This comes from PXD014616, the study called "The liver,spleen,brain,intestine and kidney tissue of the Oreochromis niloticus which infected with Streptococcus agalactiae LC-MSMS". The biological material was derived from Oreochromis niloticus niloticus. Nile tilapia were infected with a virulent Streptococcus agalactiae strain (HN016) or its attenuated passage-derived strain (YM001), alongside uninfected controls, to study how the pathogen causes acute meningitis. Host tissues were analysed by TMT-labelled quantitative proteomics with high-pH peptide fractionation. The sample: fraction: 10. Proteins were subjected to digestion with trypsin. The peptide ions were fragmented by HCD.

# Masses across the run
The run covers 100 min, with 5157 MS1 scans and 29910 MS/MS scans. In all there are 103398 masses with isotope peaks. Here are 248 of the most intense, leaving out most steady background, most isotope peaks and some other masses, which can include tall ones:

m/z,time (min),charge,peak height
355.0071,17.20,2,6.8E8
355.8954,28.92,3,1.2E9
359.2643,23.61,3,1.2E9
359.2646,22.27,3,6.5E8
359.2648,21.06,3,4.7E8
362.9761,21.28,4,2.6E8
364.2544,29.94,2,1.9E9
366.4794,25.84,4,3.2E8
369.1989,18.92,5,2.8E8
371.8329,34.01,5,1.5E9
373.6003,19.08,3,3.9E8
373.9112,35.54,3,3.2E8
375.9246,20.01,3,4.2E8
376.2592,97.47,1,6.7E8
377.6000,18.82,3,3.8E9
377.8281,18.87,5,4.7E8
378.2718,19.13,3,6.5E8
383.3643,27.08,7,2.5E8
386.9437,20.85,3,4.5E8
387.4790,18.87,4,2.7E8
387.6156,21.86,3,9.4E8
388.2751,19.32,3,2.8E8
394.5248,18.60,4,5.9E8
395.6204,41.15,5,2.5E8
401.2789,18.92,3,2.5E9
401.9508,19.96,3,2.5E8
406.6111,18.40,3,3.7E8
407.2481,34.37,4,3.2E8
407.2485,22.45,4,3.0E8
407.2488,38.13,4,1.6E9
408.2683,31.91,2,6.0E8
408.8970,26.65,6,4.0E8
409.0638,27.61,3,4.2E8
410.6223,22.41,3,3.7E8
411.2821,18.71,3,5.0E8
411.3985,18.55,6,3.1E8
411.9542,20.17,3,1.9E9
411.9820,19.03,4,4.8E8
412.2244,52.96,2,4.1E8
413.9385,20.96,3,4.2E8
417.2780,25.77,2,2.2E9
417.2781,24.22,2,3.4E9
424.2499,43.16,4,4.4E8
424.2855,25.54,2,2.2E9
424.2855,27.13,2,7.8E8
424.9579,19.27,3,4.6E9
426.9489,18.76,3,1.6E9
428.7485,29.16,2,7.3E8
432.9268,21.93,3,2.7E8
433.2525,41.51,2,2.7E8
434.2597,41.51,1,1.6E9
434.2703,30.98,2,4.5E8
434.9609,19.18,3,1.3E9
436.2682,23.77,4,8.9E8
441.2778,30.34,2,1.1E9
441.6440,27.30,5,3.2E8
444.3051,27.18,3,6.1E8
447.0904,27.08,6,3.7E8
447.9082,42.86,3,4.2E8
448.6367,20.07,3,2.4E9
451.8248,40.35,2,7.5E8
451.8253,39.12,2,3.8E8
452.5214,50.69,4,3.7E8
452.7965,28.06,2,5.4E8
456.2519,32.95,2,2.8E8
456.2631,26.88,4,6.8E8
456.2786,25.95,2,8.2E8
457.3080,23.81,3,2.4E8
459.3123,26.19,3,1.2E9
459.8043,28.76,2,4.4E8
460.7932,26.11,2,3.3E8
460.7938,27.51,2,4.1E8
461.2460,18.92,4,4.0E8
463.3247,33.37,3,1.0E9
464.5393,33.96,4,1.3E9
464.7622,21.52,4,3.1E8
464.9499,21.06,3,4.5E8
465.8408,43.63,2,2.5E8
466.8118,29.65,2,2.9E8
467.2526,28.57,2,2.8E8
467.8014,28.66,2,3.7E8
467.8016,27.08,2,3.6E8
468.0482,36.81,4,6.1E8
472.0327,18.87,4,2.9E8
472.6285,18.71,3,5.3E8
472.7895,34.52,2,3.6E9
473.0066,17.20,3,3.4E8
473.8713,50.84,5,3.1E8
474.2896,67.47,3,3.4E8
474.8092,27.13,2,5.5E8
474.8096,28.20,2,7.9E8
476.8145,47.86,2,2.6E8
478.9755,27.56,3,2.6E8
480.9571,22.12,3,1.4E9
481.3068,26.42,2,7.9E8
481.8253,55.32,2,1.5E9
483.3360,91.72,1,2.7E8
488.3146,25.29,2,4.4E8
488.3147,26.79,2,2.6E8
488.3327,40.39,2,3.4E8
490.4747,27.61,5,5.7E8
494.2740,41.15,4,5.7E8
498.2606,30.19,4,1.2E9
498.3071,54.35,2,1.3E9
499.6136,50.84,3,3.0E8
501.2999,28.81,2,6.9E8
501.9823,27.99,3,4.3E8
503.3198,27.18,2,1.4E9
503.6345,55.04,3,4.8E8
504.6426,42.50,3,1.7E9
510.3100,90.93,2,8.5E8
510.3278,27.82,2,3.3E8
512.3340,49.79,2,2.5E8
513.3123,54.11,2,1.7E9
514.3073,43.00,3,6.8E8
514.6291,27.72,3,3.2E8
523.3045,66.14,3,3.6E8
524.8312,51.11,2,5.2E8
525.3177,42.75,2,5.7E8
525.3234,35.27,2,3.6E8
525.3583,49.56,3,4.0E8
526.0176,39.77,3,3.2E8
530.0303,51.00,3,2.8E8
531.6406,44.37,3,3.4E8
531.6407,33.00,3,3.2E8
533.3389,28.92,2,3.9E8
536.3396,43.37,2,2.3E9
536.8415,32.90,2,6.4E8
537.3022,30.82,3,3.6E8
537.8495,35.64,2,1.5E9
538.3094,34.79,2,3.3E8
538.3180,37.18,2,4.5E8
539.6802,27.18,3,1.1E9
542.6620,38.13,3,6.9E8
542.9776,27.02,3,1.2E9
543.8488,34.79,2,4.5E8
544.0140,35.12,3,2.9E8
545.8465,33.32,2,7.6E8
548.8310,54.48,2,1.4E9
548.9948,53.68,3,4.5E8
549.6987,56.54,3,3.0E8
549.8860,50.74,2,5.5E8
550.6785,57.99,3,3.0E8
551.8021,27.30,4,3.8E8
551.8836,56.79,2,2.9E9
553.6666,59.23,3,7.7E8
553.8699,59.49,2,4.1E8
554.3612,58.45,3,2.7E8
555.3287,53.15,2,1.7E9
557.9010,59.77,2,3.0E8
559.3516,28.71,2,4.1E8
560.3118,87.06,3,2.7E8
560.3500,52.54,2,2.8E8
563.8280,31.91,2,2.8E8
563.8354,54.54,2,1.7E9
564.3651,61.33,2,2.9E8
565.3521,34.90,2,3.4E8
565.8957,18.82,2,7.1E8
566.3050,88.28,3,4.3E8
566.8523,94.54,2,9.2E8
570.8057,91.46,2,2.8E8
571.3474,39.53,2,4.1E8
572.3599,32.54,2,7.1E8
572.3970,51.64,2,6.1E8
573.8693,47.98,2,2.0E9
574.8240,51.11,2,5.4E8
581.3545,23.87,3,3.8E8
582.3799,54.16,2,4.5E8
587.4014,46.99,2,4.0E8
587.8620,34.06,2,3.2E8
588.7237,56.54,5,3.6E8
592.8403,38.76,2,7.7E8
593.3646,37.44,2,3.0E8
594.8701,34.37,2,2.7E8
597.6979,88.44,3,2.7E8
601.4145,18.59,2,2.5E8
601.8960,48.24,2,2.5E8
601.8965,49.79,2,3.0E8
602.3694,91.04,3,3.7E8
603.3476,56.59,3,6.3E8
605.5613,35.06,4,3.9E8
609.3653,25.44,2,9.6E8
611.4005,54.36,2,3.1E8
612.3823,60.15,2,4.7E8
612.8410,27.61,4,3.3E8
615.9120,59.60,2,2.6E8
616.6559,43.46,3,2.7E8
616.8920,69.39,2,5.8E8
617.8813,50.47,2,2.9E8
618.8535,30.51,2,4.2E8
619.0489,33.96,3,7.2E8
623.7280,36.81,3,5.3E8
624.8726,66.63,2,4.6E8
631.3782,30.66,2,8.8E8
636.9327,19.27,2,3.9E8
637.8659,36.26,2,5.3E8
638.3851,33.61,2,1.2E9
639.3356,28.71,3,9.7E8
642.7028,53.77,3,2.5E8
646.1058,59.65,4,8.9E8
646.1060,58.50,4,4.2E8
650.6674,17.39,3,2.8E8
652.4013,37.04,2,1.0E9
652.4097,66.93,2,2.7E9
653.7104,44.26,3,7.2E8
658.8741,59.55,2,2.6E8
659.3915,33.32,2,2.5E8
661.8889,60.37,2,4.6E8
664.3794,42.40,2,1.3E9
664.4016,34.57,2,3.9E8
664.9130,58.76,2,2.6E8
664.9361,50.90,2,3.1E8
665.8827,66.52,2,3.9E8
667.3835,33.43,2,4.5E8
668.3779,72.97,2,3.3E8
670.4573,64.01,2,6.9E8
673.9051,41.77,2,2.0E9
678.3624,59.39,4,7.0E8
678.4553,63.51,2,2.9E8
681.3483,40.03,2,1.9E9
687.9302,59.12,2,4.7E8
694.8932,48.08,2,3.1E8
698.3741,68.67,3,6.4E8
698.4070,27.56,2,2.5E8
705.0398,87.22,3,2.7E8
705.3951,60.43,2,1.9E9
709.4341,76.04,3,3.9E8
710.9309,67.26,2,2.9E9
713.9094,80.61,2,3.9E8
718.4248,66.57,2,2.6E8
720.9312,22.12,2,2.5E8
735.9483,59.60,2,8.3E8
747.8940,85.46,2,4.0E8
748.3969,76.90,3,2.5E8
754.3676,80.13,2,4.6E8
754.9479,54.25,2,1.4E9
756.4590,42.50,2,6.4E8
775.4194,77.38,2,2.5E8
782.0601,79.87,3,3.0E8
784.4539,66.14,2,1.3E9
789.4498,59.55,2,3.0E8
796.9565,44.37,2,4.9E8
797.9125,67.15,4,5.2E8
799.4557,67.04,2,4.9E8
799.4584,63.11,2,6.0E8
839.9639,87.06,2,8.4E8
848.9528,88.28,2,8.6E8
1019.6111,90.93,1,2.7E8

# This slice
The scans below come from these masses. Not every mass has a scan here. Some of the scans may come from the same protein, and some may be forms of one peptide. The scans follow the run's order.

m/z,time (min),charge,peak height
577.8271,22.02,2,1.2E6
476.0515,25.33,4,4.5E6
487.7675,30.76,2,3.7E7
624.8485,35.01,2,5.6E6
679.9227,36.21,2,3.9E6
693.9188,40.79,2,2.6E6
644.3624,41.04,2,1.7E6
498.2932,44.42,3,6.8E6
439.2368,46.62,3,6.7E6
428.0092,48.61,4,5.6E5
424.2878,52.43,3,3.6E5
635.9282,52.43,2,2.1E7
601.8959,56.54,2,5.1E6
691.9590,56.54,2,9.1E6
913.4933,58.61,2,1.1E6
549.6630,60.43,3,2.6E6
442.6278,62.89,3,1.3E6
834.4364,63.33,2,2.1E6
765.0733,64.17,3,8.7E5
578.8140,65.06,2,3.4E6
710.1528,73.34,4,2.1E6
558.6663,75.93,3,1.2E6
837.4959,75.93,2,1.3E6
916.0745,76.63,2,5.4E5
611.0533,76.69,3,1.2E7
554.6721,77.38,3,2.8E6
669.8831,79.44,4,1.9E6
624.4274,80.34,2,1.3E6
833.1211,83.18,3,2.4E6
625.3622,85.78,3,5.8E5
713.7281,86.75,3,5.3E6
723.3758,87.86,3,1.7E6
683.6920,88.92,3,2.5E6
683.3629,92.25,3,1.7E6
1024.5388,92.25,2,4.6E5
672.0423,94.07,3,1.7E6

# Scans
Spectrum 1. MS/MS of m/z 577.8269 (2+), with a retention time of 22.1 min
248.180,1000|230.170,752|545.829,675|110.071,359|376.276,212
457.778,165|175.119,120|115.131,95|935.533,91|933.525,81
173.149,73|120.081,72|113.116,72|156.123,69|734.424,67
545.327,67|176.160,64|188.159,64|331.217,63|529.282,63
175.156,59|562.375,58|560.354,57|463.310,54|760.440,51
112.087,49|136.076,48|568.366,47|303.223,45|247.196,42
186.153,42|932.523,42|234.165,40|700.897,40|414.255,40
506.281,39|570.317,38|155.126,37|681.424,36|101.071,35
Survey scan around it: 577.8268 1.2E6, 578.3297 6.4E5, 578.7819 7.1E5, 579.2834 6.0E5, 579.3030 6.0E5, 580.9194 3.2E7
Peak labels: none made
Sequence: unknown

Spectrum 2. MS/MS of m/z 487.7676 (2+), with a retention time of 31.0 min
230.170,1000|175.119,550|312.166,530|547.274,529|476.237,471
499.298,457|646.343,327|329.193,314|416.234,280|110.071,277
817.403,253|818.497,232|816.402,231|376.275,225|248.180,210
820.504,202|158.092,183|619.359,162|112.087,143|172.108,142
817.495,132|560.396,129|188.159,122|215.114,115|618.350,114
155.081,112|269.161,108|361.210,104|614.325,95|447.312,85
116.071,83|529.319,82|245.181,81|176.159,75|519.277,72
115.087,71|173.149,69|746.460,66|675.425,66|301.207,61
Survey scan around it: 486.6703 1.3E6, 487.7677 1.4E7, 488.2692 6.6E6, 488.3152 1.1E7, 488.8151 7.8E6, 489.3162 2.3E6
Peak labels: y1 +R 175.12; y3 +PG 329.19; y5 +AV 499.30; y6 +D 614.33; b1 +(tmt)-M 361.21; b2 +D 476.24; b3 +A 547.27; b4 +V 646.34; y1-NH3 158.09; y2-NH3 215.11; y3-NH3 312.17; a3 519.28; a4 618.35; int(PG) 155.08; imm(R-NH3) 112.09; whole tag 230.17
Sequence: (tmt)-MDAVPGR, good

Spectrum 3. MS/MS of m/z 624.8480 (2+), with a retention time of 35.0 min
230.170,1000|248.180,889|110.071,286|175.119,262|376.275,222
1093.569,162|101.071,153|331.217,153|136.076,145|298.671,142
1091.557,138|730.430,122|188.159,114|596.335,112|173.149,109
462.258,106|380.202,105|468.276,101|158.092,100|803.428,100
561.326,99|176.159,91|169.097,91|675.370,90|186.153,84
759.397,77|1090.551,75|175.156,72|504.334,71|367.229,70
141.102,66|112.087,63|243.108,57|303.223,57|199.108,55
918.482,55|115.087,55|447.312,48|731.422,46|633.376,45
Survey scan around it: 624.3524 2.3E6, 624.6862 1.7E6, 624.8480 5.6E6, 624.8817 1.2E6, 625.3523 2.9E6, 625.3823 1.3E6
Peak labels: y1 +R 175.12; y8 918.48; b1 +(tmt)-T 331.22; b2 +M 462.26; b3 +V 561.33; b4 +N 675.37; b5 +Q 803.43; y1-NH3 158.09; a1 303.22; imm(Q) 101.07; imm(R-NH3) 112.09; whole tag 230.17
Sequence: (tmt)-TMVNQLGTR, firm

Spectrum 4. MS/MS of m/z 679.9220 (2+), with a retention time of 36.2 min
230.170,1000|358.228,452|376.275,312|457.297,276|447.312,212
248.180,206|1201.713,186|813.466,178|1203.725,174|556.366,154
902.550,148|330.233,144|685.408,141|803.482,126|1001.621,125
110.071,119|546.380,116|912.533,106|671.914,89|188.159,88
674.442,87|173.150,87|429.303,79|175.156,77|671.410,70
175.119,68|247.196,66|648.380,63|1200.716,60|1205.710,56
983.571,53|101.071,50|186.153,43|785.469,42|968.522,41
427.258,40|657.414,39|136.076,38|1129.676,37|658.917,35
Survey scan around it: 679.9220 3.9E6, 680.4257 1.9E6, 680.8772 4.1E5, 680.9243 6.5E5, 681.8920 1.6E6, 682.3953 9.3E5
Peak labels: y1 +K(tmt) 376.28; y2 +A 447.31; y3 +V 546.38; y4 +Q 674.44; y5 +E 803.48; y6 +V 902.55; y7 +V 1001.62; b1 +(tmt)-Q 358.23; b2 +V 457.30; b3 +V 556.37; b4 +E 685.41; b5 +Q 813.47; b6 +V 912.53; b7 +A 983.57; y4-NH3 657.41; y5-H2O 785.47; a1 330.23; a2 429.30; prec-NH3++ 671.41; imm(Q) 101.07; whole tag 230.17; prec-NH3++ 13C 671.91
Sequence: (tmt)-QVVEQVAK(tmt), firm

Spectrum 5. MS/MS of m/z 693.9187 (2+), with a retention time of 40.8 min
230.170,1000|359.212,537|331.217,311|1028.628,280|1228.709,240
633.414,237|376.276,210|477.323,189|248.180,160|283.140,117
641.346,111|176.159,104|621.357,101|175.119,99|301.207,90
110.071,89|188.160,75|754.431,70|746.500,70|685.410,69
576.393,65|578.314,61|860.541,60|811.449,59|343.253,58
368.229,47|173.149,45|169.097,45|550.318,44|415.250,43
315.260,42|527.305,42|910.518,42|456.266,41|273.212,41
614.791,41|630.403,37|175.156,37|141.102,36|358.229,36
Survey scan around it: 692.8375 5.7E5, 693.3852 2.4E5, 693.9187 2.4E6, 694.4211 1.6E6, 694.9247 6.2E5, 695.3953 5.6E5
Peak labels: y1 +K(tmt) 376.28; y2 +T 477.32; y3 +V 576.39; y4 +G 633.41; y5 +I 746.50; y6 +N 860.54; y8 +PA 1028.63; b1 +(tmt)-E 359.21; b2 +P 456.27; b3 +A 527.31; b4 +N 641.35; b5 +I 754.43; b6 +G 811.45; b7 +V 910.52; a1 331.22; prec-NH3++ 685.41; int(PA-CO) 141.10; int(PA) 169.10; int(PAN) 283.14; whole tag 230.17
Sequence: (tmt)-EPANIGVTK(tmt), firm

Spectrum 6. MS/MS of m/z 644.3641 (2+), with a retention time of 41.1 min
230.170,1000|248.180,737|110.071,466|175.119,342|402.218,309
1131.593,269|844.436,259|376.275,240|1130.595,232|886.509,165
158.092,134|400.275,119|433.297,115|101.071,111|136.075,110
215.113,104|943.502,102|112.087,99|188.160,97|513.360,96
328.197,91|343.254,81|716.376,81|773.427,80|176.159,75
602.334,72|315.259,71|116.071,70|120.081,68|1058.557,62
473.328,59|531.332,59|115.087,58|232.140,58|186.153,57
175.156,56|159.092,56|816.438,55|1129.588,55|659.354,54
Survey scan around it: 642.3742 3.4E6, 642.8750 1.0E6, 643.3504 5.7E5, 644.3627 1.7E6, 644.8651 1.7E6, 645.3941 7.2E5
Peak labels: y1 +R 175.12; y2 +G 232.14; y8 773.43; y9 +L 886.51; b2 +(tmt)-GD 402.22; b4 +LS 602.33; b5 +G 659.35; b6 +G 716.38; b7 +Q 844.44; b8 +V 943.50; y1-NH3 158.09; y2-NH3 215.11; y3-NH3 328.20; a7 816.44; imm(Q) 101.07; imm(R-NH3) 112.09; whole tag 230.17
Sequence: (tmt)-GDLSGGQVLGR, firm

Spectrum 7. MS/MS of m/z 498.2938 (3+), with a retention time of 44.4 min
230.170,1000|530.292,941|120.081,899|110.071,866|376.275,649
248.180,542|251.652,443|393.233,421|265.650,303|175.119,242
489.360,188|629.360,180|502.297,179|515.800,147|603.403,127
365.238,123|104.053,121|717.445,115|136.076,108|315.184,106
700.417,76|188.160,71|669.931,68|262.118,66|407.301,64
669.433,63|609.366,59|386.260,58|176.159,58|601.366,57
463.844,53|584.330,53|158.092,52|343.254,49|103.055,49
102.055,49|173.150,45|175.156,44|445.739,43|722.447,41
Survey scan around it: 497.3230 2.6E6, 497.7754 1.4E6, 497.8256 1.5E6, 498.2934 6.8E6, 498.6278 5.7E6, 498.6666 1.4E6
Peak labels: y1 +K(tmt) 376.28; y2 +L 489.36; y3 +N 603.40; y4 +N 717.45; b1 +(tmt)-Y 393.23; b2 +H 530.29; b2++ 265.65; b3 +V 629.36; b3++ 315.18; b5++ +FN 445.74; y4-NH3 700.42; a1 365.24; a2 502.30; a3 601.37; int(FN) 262.12; imm(H) 110.07; imm(F) 120.08; imm(Y) 136.08; whole tag 230.17
Sequence: (tmt)-YHVFNNLK(tmt), firm

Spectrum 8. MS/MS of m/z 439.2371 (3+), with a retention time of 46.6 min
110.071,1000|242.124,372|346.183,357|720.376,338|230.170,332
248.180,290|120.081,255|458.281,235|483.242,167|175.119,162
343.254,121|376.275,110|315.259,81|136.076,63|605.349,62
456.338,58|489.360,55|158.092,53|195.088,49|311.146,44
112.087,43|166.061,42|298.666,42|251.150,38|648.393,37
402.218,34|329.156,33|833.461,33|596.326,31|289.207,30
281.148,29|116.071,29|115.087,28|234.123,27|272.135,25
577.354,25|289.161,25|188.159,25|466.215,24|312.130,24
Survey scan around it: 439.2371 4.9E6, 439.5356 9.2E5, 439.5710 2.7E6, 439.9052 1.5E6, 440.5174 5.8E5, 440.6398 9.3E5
Peak labels: y1 +R 175.12; y2 +N 289.16; y3 +G 346.18; y4 +H 483.24; y4++ 242.12; y5 +L 596.33; y5++ 298.67; b1 +(tmt)-I 343.25; b2 +D 458.28; b3 +F 605.35; b4 +D 720.38; b5 +L 833.46; y1-NH3 158.09; y2-NH3 272.14; y3-NH3 329.16; y4-NH3 466.22; a1 315.26; a3 577.35; int(HG) 195.09; int(LH) 251.15; imm(H) 110.07; imm(R-NH3) 112.09; imm(F) 120.08; whole tag 230.17
Sequence: (tmt)-IDFDLHGNR, firm

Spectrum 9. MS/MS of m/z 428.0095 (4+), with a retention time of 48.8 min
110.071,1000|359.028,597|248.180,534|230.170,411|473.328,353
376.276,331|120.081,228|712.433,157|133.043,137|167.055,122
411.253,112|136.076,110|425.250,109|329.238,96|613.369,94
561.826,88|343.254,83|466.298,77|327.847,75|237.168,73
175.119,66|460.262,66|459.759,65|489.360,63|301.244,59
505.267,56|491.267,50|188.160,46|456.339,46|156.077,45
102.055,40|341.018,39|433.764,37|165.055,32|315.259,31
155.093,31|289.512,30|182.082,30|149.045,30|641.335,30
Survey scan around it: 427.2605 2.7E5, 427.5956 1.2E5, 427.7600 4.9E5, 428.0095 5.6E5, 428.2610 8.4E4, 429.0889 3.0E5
Peak labels: y1 +K(tmt) 376.28; y2 +P 473.33; y2++ 237.17; b1 +(tmt)-V 329.24; b2 +H 466.30; b3 +F 613.37; b4 +V 712.43; b5++ +H 425.25; b6++ +C(cam) 505.27; a1 301.24; imm(H) 110.07; imm(F) 120.08; imm(C(cam)) 133.04; whole tag 230.17
Sequence: (tmt)-VHFVHC(cam)LLPK(tmt) as its M+1 isotope, firm

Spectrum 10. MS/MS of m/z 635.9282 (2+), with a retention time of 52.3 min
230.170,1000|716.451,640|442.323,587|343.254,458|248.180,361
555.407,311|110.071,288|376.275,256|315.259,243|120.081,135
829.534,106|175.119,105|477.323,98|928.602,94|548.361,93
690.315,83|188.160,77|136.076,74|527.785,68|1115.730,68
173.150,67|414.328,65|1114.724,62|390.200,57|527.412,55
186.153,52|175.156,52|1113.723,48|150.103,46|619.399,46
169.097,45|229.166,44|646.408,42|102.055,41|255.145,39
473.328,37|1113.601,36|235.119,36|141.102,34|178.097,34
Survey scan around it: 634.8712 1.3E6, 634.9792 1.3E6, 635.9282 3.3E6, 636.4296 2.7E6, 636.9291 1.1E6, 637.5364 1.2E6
Peak labels: y1 +K(tmt) 376.28; y2 +T 477.32; y3 +A 548.36; y4 +A 619.40; y5 +P 716.45; y6 +I 829.53; y7 +V 928.60; b1 +(tmt)-I 343.25; b2 +V 442.32; b3 +I 555.41; a1 315.26; a2 414.33; a3 527.41; int(PA-CO) 141.10; int(PA) 169.10; whole tag 230.17
Sequence: (tmt)-IVIPAATK(tmt), firm

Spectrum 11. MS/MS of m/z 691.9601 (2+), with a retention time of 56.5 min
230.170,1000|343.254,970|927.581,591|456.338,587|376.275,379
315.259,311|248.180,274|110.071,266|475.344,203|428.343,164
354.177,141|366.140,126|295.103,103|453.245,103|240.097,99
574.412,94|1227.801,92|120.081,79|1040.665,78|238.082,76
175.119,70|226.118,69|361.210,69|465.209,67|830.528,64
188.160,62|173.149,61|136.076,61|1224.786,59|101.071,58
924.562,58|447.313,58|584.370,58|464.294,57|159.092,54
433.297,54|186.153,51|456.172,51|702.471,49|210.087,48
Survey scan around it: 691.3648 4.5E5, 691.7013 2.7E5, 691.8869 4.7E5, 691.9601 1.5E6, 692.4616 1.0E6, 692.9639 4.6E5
Peak labels: y1 +K(tmt) 376.28; y2 +V 475.34; y3 +V 574.41; y4 +Q 702.47; y6 +GA 830.53; y7 +P 927.58; y7++ 464.29; y8 +I 1040.67; b1 +(tmt)-L 343.25; b2 +I 456.34; a1 315.26; a2 428.34; int(PGA) 226.12; int(PGAQ) 354.18; int(PGAQV) 453.25; imm(Q) 101.07; whole tag 230.17
Sequence: (tmt)-LIPGAQVVK(tmt), firm

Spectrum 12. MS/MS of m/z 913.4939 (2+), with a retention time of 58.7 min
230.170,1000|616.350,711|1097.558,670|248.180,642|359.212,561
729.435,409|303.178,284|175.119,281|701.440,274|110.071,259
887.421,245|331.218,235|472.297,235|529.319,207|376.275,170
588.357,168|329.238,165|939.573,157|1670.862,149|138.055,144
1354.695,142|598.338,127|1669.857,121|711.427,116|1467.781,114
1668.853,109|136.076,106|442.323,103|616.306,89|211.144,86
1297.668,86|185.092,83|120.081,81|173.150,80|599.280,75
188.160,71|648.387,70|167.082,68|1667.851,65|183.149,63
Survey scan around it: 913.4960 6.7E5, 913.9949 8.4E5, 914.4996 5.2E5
Peak labels: y1 +R 175.12; y2 +Q 303.18; y5 +PSE 616.31; y8 +PSS 887.42; y10 +PL 1097.56; y12 +SI 1297.67; y13 +G 1354.70; y14 +L 1467.78; b1 +(tmt)-E 359.21; b2 +L 472.30; b3 +G 529.32; b4 +S 616.35; b5 +I 729.44; b7 +PL 939.57; y5-NH3 599.28; b4-H2O 598.34; b5-H2O 711.43; a1 331.22; a4 588.36; a5 701.44; int(PS-H2O) 167.08; int(IP-CO) 183.15; int(PS) 185.09; int(IP) 211.14; whole tag 230.17
Sequence: (tmt)-ELGSIPLPSSPSEQR, firm

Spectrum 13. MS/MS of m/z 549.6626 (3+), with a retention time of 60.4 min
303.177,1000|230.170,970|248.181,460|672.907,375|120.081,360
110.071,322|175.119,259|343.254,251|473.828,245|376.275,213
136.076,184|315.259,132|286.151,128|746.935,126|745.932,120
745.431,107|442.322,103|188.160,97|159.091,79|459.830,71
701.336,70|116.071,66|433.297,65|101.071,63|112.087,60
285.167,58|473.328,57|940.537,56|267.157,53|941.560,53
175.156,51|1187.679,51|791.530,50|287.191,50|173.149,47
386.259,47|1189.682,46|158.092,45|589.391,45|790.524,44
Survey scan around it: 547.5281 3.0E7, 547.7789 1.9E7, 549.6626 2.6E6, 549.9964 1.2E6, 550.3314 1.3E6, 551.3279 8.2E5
Peak labels: y1 +R 175.12; y2 +Q 303.18; y5 +PWD 701.34; b1 +(tmt)-L 343.25; b2 +V 442.32; b3 +F 589.39; b4++ +K(tmt) 473.83; b7++ +PWD 672.91; y1-NH3 158.09; y2-H2O 285.17; y2-NH3 286.15; a1 315.26; imm(Q) 101.07; imm(R-NH3) 112.09; imm(F) 120.08; imm(W) 159.09; whole tag 230.17
Sequence: (tmt)-LVFK(tmt)PWDQR, firm

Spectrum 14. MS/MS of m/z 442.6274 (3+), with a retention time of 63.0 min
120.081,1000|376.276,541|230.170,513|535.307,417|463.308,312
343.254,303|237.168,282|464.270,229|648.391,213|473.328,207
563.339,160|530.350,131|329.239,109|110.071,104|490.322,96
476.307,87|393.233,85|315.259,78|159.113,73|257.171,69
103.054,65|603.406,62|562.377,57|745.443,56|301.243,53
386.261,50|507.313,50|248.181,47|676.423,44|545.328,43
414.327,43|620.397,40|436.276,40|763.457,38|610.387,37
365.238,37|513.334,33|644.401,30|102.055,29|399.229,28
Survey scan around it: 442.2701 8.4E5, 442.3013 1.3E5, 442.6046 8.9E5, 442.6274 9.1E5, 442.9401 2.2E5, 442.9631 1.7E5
Peak labels: y1 +K(tmt) 376.28; y2 +H 513.33; y2++ 257.17; y3 +P 610.39; b1 +(tmt)-L 343.25; b2 +F 490.32; b3 +L 603.41; a1 315.26; imm(H) 110.07; imm(F) 120.08; whole tag 230.17
Sequence: (tmt)-LFLLPHK(tmt), fair

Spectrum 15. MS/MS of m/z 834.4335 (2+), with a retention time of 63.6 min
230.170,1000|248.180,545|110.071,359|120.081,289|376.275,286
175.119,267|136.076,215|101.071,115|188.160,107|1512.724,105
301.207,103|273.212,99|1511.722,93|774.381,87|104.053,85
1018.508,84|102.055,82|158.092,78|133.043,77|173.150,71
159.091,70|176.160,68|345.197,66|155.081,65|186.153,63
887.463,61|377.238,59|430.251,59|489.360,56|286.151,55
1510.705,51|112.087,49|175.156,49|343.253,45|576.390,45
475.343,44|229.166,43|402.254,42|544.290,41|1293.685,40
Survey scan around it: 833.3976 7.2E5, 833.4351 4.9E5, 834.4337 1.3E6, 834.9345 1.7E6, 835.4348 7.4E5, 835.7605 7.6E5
Peak labels: y1 +R 175.12; b1 +(tmt)-A 301.21; b2 +E 430.25; b3 +N 544.29; b5 +TE 774.38; b6 +L 887.46; b7 +M 1018.51; y1-NH3 158.09; y2-NH3 286.15; a1 273.21; a2 402.25; imm(Q) 101.07; imm(E) 102.06; imm(M) 104.05; imm(R-NH3) 112.09; imm(F) 120.08; whole tag 230.17
Sequence: (tmt)-AENTELMLSFQR, firm

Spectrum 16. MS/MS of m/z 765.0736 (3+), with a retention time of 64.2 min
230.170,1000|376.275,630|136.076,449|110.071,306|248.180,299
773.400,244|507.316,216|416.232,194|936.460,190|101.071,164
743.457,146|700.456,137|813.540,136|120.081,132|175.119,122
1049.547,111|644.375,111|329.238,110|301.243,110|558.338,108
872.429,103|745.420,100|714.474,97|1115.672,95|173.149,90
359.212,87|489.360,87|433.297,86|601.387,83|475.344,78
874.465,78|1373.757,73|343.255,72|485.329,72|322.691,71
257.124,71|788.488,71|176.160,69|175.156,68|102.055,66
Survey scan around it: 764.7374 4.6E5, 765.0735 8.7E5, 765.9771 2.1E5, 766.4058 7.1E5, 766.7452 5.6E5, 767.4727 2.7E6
Peak labels: y1 +K(tmt) 376.28; y2 +M 507.32; y3 +H 644.38; y3++ 322.69; y4 +T 745.42; y5 +E 874.47; b5 773.40; b6 +Y 936.46; b7 +I 1049.55; imm(Q) 101.07; imm(E) 102.06; imm(H) 110.07; imm(Y) 136.08; whole tag 230.17
Sequence: (tmt)-QGTQEYIQQLETHMK(tmt) as its M+1 isotope, firm

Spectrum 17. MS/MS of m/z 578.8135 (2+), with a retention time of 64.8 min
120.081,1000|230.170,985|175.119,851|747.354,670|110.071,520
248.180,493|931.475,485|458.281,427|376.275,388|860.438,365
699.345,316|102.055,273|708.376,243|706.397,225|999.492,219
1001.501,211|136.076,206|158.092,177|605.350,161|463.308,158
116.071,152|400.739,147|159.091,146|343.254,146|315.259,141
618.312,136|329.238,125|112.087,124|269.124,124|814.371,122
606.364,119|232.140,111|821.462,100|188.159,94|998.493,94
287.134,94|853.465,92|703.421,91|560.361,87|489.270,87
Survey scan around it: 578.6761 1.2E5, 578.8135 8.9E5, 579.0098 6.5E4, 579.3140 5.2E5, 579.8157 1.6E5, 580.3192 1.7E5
Peak labels: y1 +R 175.12; y5 699.35; y6 +D 814.37; b1 +(tmt)-I 343.25; b2 +D 458.28; b3 +F 605.35; b4 +T 706.40; b5 +F 853.47; y1-NH3 158.09; y2-NH3 287.13; a1 315.26; imm(E) 102.06; imm(R-NH3) 112.09; imm(F) 120.08; whole tag 230.17
Sequence: (tmt)-IDFTFER, firm

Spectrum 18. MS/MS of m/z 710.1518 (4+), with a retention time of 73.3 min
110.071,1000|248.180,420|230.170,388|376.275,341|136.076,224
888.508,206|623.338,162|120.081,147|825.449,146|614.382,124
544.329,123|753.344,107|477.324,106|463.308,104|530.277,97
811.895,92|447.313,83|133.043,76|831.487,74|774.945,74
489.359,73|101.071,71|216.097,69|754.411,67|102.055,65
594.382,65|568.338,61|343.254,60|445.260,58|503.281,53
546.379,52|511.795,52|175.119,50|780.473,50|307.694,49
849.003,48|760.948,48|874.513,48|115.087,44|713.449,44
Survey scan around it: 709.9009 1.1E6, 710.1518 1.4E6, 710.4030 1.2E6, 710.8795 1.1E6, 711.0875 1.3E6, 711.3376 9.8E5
Peak labels: none made
Sequence: unassigned

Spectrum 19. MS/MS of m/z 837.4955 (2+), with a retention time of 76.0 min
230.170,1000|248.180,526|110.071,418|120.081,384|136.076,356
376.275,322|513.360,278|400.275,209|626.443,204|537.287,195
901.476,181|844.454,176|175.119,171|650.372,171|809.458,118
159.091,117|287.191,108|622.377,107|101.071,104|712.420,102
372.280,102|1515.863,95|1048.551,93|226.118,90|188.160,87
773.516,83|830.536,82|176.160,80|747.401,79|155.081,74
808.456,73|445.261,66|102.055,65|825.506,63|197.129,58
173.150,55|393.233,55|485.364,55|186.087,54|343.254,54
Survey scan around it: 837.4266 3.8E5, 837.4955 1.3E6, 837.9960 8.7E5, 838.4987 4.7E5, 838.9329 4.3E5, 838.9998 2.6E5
Peak labels: y1 +K(tmt) 376.28; y5 747.40; y6 +P 844.45; y7 +G 901.48; y8 +F 1048.55; b1 +(tmt)-G 287.19; b2 +I 400.28; b3 +L 513.36; b4 +L 626.44; b5 +F 773.52; b6 +G 830.54; a2 372.28; a3 485.36; imm(F) 120.08; whole tag 230.17
Sequence: (tmt)-GILLFGPPGC(cam)GK(tmt), firm

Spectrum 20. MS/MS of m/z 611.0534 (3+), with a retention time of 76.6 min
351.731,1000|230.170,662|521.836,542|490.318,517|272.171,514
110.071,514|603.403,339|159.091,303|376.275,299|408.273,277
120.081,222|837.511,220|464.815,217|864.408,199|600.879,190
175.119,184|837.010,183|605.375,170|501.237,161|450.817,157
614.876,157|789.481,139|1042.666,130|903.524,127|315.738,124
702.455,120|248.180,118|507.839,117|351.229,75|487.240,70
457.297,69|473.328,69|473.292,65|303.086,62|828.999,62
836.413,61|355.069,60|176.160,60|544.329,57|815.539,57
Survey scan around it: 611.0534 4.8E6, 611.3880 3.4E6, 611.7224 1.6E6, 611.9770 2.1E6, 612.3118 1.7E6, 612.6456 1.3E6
Peak labels: y1 +K(tmt) 376.28; y2 +N 490.32; y3 +L 603.40; y4 +W 789.48; y5 +N 903.52; b2 +(tmt)-K(tmt)D 702.46; b2++ 351.73; b3 +L 815.54; b3++ 408.27; b4++ +L 464.82; b5 +N 1042.67; b5++ 521.84; b6++ +W 614.88; y2-NH3 473.29; prec-NH3+++ 605.38; imm(W) 159.09; whole tag 230.17
Sequence: (tmt)-K(tmt)DLLNWLNK(tmt), firm

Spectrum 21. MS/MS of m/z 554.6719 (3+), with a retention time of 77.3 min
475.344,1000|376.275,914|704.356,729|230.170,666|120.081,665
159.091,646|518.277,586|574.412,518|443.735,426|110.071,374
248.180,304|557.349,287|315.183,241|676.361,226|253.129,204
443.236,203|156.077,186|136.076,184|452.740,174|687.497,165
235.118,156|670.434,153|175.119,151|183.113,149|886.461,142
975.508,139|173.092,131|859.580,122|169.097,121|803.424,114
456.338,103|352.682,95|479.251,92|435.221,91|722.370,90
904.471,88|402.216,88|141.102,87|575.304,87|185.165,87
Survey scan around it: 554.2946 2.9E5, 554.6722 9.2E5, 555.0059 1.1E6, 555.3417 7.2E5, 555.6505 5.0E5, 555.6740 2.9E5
Peak labels: y1 +K(tmt) 376.28; y2 +V 475.34; y3 +V 574.41; y4 +L 687.50; y6 +TA 859.58; b3 +(tmt)-SSN 518.28; b4 +W 704.36; b5 +V 803.42; b6 +T 904.47; b7 +A 975.51; b6-H2O 886.46; a4 676.36; int(TA) 173.09; imm(W) 159.09; whole tag 230.17
Sequence: (tmt)-SSNWVTALVVK(tmt), firm

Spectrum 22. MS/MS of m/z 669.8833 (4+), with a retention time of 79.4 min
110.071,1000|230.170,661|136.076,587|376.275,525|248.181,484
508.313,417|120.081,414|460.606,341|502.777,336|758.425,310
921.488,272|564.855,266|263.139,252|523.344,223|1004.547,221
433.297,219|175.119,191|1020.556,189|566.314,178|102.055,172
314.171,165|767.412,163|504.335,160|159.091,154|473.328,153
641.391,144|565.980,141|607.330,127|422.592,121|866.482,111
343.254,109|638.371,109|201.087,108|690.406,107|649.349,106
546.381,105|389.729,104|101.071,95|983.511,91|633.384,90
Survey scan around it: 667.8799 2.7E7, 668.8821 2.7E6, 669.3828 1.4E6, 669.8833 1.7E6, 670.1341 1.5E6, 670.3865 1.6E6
Peak labels: y1 +K(tmt) 376.28; y2 +Q 504.34; y3 +H 641.39; y4++ +H 389.73; y6 +PE 1004.55; y6++ 502.78; b1 +(tmt)-L 343.25; b5 758.43; b6 +Y 921.49; b7 +V 1020.56; int(AE) 201.09; int(YV) 263.14; int(LAE) 314.17; imm(Q) 101.07; imm(E) 102.06; imm(H) 110.07; imm(Y) 136.08; whole tag 230.17
Sequence: (tmt)-LAQSEYVLLAEIIPEHHQK(tmt), firm

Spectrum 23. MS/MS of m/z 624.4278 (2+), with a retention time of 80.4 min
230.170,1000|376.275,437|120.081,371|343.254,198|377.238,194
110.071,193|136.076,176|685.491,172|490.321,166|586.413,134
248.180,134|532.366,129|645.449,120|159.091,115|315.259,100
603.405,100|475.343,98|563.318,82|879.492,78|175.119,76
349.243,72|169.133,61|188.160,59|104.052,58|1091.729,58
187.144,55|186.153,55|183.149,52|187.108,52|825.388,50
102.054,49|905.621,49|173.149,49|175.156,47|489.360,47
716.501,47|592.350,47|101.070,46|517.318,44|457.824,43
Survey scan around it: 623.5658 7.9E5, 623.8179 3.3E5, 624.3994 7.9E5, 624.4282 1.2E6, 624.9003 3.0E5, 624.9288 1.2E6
Peak labels: y1 +K(tmt) 376.28; y2 +V 475.34; y3 +G 532.37; y4 +L 645.45; b1 +(tmt)-L 343.25; b2 +F 490.32; b3 +I 603.41; a1 315.26; imm(F) 120.08; whole tag 230.17
Sequence: (tmt)-LFILGVK(tmt), firm

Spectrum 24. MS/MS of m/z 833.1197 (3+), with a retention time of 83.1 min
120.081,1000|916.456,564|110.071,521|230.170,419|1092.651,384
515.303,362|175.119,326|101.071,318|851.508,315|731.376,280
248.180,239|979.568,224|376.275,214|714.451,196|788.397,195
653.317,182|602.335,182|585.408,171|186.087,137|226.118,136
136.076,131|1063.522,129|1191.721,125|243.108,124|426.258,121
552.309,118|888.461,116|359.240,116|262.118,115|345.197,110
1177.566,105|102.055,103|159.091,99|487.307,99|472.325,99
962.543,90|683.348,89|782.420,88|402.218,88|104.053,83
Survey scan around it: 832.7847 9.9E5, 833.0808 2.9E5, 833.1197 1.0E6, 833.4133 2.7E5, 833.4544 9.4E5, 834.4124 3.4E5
Peak labels: y1 +R 175.12; y3 +AI 359.24; y4 +L 472.33; y5 +L 585.41; y6 +E 714.45; y7 +H 851.51; y7++ 426.26; y8 +Q 979.57; y9 +L 1092.65; y10 +V 1191.72; b1 +(tmt)-D 345.20; b2 +G 402.22; b3 +I 515.30; b4 +S 602.34; b5 +E 731.38; b6 +G 788.40; b7 +Q 916.46; b8 +F 1063.52; b9 +N 1177.57; y8-NH3 962.54; a3 487.31; a7 888.46; int(GQ) 186.09; int(NQ) 243.11; int(FN) 262.12; imm(Q) 101.07; imm(E) 102.06; imm(H) 110.07; imm(F) 120.08; whole tag 230.17
Sequence: (tmt)-DGISEGQFNQVLQHELLAIR as its M+1 isotope, firm

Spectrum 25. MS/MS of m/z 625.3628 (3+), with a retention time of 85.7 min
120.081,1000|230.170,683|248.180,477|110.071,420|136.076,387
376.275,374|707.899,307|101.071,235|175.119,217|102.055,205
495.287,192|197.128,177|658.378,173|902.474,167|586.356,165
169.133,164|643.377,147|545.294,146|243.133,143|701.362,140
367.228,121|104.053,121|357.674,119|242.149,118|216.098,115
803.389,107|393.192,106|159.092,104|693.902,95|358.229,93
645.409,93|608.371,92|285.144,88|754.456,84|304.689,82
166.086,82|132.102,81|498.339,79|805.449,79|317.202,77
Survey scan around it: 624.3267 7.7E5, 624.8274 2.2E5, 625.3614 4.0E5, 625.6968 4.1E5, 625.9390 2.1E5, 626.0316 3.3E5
Peak labels: y1 +R 175.12; y4 +PIL 498.34; y5 +F 645.41; b1 +(tmt)-H 367.23; b5 803.39; b4-H2O++ 357.67; b5-H2O++ 393.19; imm(H) 110.07; imm(F) 120.08; imm(Y) 136.08; whole tag 230.17
Sequence: (tmt)-HDYSAVLTIFPILR, good

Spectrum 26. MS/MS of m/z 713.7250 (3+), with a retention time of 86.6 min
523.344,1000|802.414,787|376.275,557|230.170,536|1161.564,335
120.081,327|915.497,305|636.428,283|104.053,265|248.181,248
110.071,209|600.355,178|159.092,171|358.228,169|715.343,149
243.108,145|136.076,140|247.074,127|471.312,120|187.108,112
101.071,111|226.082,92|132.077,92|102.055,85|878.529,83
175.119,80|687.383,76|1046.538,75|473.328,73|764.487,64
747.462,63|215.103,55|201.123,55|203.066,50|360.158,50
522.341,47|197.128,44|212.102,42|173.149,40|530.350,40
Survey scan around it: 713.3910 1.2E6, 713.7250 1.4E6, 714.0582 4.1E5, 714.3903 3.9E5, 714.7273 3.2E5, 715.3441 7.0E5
Peak labels: y1 +K(tmt) 376.28; y2 +F 523.34; y3 +I 636.43; y4 +Q 764.49; y5 +N 878.53; b1 +(tmt)-Q 358.23; b2 +L 471.31; b3 +E 600.36; b4 +S 687.38; b5 +D 802.41; b6 +I 915.50; b7 +M 1046.54; b8 +D 1161.56; y4-NH3 747.46; int(DV-CO) 187.11; int(SD) 203.07; int(DV) 215.10; int(NQ) 243.11; int(MD) 247.07; int(DIM) 360.16; imm(Q) 101.07; imm(E) 102.06; imm(M) 104.05; imm(F) 120.08; whole tag 230.17
Sequence: (tmt)-QLESDIMDVNQIFK(tmt) as its M+1 isotope, firm

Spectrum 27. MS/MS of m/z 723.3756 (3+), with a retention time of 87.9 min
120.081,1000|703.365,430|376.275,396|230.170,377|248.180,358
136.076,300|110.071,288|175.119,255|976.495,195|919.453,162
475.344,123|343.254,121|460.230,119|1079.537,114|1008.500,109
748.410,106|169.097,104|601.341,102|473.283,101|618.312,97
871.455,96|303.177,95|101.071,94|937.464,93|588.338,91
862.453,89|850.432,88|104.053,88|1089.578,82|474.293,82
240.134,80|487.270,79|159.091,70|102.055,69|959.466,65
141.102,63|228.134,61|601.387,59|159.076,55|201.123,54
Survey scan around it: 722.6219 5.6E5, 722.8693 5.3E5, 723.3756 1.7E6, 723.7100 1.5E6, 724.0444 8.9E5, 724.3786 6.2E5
Peak labels: y1 +R 175.12; y2 +Q 303.18; y4 +AV 473.28; y5 +Q 601.34; y6 +F 748.41; y7 +N 862.45; y8 +N 976.50; y9 +L 1089.58; b1 +(tmt)-L 343.25; b2 +M 474.29; b3 +N 588.34; b4 +D 703.37; b5 +F 850.43; b6 +S 937.46; b7 +A 1008.50; b8 +A 1079.54; y8-NH3 959.47; b6-H2O 919.45; int(SA) 159.08; int(LN) 228.13; imm(Q) 101.07; imm(M) 104.05; imm(F) 120.08; whole tag 230.17
Sequence: (tmt)-LMNDFSAALNNFQAVQR, firm

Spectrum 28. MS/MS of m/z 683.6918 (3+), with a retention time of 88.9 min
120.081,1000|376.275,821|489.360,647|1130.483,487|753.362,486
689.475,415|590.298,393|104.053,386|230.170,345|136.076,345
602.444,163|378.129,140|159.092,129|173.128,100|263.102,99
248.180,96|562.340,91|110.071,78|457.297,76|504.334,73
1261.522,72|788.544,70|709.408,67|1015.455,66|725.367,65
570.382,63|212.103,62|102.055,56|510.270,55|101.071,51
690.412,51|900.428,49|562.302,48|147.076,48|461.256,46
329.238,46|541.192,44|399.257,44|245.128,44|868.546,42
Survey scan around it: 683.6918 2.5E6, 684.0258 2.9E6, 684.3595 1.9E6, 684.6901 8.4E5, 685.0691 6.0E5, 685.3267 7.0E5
Peak labels: y1 +K(tmt) 376.28; y2 +L 489.36; y3 +L 602.44; y4 +S 689.48; y5 +V 788.54; b3 +(tmt)-GSS 461.26; b4 +E 590.30; b5 +Y 753.36; b6 +F 900.43; b7 +D 1015.46; b8 +D 1130.48; b9 +M 1261.52; a4 562.30; a5 725.37; int(FD) 263.10; int(FDD) 378.13; int(YFDD) 541.19; imm(E) 102.06; imm(M) 104.05; imm(F) 120.08; imm(Y) 136.08; whole tag 230.17
Sequence: (tmt)-GSSEYFDDMVSLLK(tmt), firm

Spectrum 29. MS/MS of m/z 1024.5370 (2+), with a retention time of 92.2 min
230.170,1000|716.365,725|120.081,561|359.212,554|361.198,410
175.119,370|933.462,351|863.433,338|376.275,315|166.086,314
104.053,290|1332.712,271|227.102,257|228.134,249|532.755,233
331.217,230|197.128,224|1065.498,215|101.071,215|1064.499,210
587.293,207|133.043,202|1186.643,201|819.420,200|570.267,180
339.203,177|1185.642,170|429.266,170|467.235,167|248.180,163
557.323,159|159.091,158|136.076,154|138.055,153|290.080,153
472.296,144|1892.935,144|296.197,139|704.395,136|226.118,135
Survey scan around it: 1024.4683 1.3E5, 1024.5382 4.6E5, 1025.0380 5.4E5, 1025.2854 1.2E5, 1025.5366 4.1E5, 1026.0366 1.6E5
Peak labels: y1 +R 175.12; y2 +W 361.20; y4 +PE 587.29; y9 1185.64; y10 +F 1332.71; b1 +(tmt)-E 359.21; b2 +L 472.30; b4 +ED 716.37; b5 +F 863.43; y4-NH3 570.27; a1 331.22; int(PE) 227.10; int(PLQ) 339.20; imm(Q) 101.07; imm(F) 120.08; imm(W) 159.09; whole tag 230.17; y9 13C 1186.64
Sequence: (tmt)-ELEDFPLQLFPEWR, firm

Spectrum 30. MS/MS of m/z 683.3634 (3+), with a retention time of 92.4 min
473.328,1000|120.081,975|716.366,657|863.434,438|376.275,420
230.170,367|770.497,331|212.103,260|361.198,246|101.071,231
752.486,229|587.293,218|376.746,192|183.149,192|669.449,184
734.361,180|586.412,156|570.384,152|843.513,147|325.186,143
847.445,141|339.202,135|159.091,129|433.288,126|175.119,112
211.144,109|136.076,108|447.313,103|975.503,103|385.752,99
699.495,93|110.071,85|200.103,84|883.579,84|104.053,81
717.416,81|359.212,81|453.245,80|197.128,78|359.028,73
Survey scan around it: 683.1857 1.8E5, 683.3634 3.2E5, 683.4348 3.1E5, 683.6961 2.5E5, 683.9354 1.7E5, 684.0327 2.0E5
Same neutral mass as scan 29, at another charge and at about the same time. The peaks in common include scan 29's b1, b4, b5, y1, y2 and y4.
Peak labels: y1 +R 175.12; y2 +W 361.20; y4 +PE 587.29; y5 +F 734.36; y6 +L 847.45; y7 +Q 975.50; b1 +(tmt)-E 359.21; b4 +LED 716.37; b5 +F 863.43; int(PLQ) 339.20; imm(Q) 101.07; imm(F) 120.08; imm(W) 159.09; whole tag 230.17
Sequence: (tmt)-ELEDFPLQLFPEWR, firm
Likely co-fragmented peptide: (tmt)-LLGGVTIAQGGVLPNIQAVLLPK(tmt), 4+, precursor 683.18. Ions: y1 376.28; y2 473.33; b4 570.38; y3 586.41; b5 669.45; y4 699.50; b6 770.50; b7 883.58

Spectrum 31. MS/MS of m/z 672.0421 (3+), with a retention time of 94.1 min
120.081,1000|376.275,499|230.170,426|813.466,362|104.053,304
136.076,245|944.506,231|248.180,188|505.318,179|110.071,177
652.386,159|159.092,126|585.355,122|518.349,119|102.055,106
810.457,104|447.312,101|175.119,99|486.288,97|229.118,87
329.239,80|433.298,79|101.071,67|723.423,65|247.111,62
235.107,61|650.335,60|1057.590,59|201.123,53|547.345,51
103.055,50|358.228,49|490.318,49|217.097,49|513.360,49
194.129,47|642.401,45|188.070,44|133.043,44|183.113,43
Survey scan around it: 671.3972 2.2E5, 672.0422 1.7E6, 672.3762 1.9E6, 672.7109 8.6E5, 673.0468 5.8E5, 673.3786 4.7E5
Peak labels: y1 +K(tmt) 376.28; y2 +E 505.32; y3 +F 652.39; y4 +A 723.42; y5 +S 810.46; b1 +(tmt)-Q 358.23; b2 +Q 486.29; b3 +V 585.36; b5 +LD 813.47; b6 +M 944.51; b7 +L 1057.59; int(LD-CO) 201.12; int(FS-H2O) 217.10; int(LD) 229.12; int(FS) 235.11; imm(Q) 101.07; imm(E) 102.06; imm(M) 104.05; imm(F) 120.08; whole tag 230.17
Sequence: (tmt)-QQVLDMLFSAFEK(tmt), firm

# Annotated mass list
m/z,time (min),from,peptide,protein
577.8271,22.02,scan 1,unknown,-
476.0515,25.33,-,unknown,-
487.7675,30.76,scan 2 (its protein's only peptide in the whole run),(tmt)-MDAVPGR,COII (rests on one peptide)
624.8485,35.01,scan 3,(tmt)-TMVNQLGTR,STX12
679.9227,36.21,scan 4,(tmt)-QVVEQVAK(tmt),AIG1-type G domain-containing protein (I3IVB7)
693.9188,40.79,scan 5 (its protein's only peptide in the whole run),(tmt)-EPANIGVTK(tmt),TPPP2 (rests on one peptide)
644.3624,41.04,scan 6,(tmt)-GDLSGGQVLGR,HMOX1
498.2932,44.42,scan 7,(tmt)-YHVFNNLK(tmt),AIG1-type G domain-containing protein (I3IVB7)
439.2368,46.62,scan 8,(tmt)-IDFDLHGNR,Complement C4B (Chido/Rodgers blood group) (I3J3Z7)
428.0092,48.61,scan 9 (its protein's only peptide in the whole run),(tmt)-VHFVHC(cam)LLPK(tmt) as its M+1 isotope,MYO18A (rests on one peptide)
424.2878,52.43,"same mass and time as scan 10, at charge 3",(tmt)-IVIPAATK(tmt),HMOX1
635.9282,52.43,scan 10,(tmt)-IVIPAATK(tmt),HMOX1
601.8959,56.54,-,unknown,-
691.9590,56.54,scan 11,(tmt)-LIPGAQVVK(tmt),STEAP4
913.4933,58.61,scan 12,(tmt)-ELGSIPLPSSPSEQR,STX12
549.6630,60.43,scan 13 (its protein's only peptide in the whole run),(tmt)-LVFK(tmt)PWDQR,PITHD1 (rests on one peptide)
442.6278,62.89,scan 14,(tmt)-LFLLPHK(tmt) (uncertain),"SSRP1, if the peptide is right"
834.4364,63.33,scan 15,(tmt)-AENTELMLSFQR,HMOX1
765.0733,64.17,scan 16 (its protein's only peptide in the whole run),(tmt)-QGTQEYIQQLETHMK(tmt) as its M+1 isotope,EDC4 (rests on one peptide)
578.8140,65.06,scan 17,(tmt)-IDFTFER,AP1G1
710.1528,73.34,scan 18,unknown,-
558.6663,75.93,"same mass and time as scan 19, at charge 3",(tmt)-GILLFGPPGC(cam)GK(tmt),a variant or close relative of NSF
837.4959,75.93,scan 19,(tmt)-GILLFGPPGC(cam)GK(tmt),a variant or close relative of NSF
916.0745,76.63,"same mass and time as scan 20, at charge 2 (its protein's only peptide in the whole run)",(tmt)-K(tmt)DLLNWLNK(tmt),CMBL (rests on one peptide)
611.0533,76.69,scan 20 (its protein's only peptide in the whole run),(tmt)-K(tmt)DLLNWLNK(tmt),CMBL (rests on one peptide)
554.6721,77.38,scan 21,(tmt)-SSNWVTALVVK(tmt),Complement C4B (Chido/Rodgers blood group) (I3J3Z7)
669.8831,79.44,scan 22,(tmt)-LAQSEYVLLAEIIPEHHQK(tmt),EXOC7
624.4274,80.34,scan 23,(tmt)-LFILGVK(tmt),NSF
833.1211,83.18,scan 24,(tmt)-DGISEGQFNQVLQHELLAIR as its M+1 isotope,AGO2
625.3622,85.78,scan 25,(tmt)-HDYSAVLTIFPILR,EXOC7
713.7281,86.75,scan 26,(tmt)-QLESDIMDVNQIFK(tmt) as its M+1 isotope,STX12
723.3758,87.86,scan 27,(tmt)-LMNDFSAALNNFQAVQR,STX12
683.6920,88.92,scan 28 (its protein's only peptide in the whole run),(tmt)-GSSEYFDDMVSLLK(tmt),C8A (rests on one peptide)
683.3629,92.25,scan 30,(tmt)-ELEDFPLQLFPEWR,STEAP4
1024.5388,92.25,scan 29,(tmt)-ELEDFPLQLFPEWR,STEAP4
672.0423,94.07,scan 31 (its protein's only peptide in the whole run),(tmt)-QQVLDMLFSAFEK(tmt),GTF2F2 (rests on one peptide)

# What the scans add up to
- Scans 3, 12, 26 and 27: 4 peptides of Syntaxin-12 (STX12, I3JAM2). These scans cover residues 38-46, 76-90, 99-115 and 185-198 of its 269 residues.
- Scans 4 and 7: 2 peptides of AIG1-type G domain-containing protein (I3IVB7). These scans cover residues 158-165 and 252-259 of its 292 residues.
- Scans 6, 10 and 15: 3 peptides of Heme oxygenase (HMOX1, I3KNT1). These scans cover residues 34-45, 111-118 and 145-155 of its 281 residues.
- Scans 8 and 21: 2 peptides of Complement C4B (Chido/Rodgers blood group) (LOC100704190, I3J3Z7). These scans cover residues 559-567 and 1050-1060 of its 1693 residues.
- Scans 11, 29 and 30: 2 peptides of STEAP family member 4 (STEAP4, A0A669ELA9). These scans cover residues 127-135 and 191-204 of its 479 residues.
- Scans 19 and 23: 2 peptides of Vesicle-fusing ATPase (NSF, A0A669C9J1) or of its close relatives.
- Scans 22 and 25: 2 peptides of Exocyst complex component 7 (EXOC7, I3KNS8). These scans cover residues 350-368 and 400-413 of its 710 residues.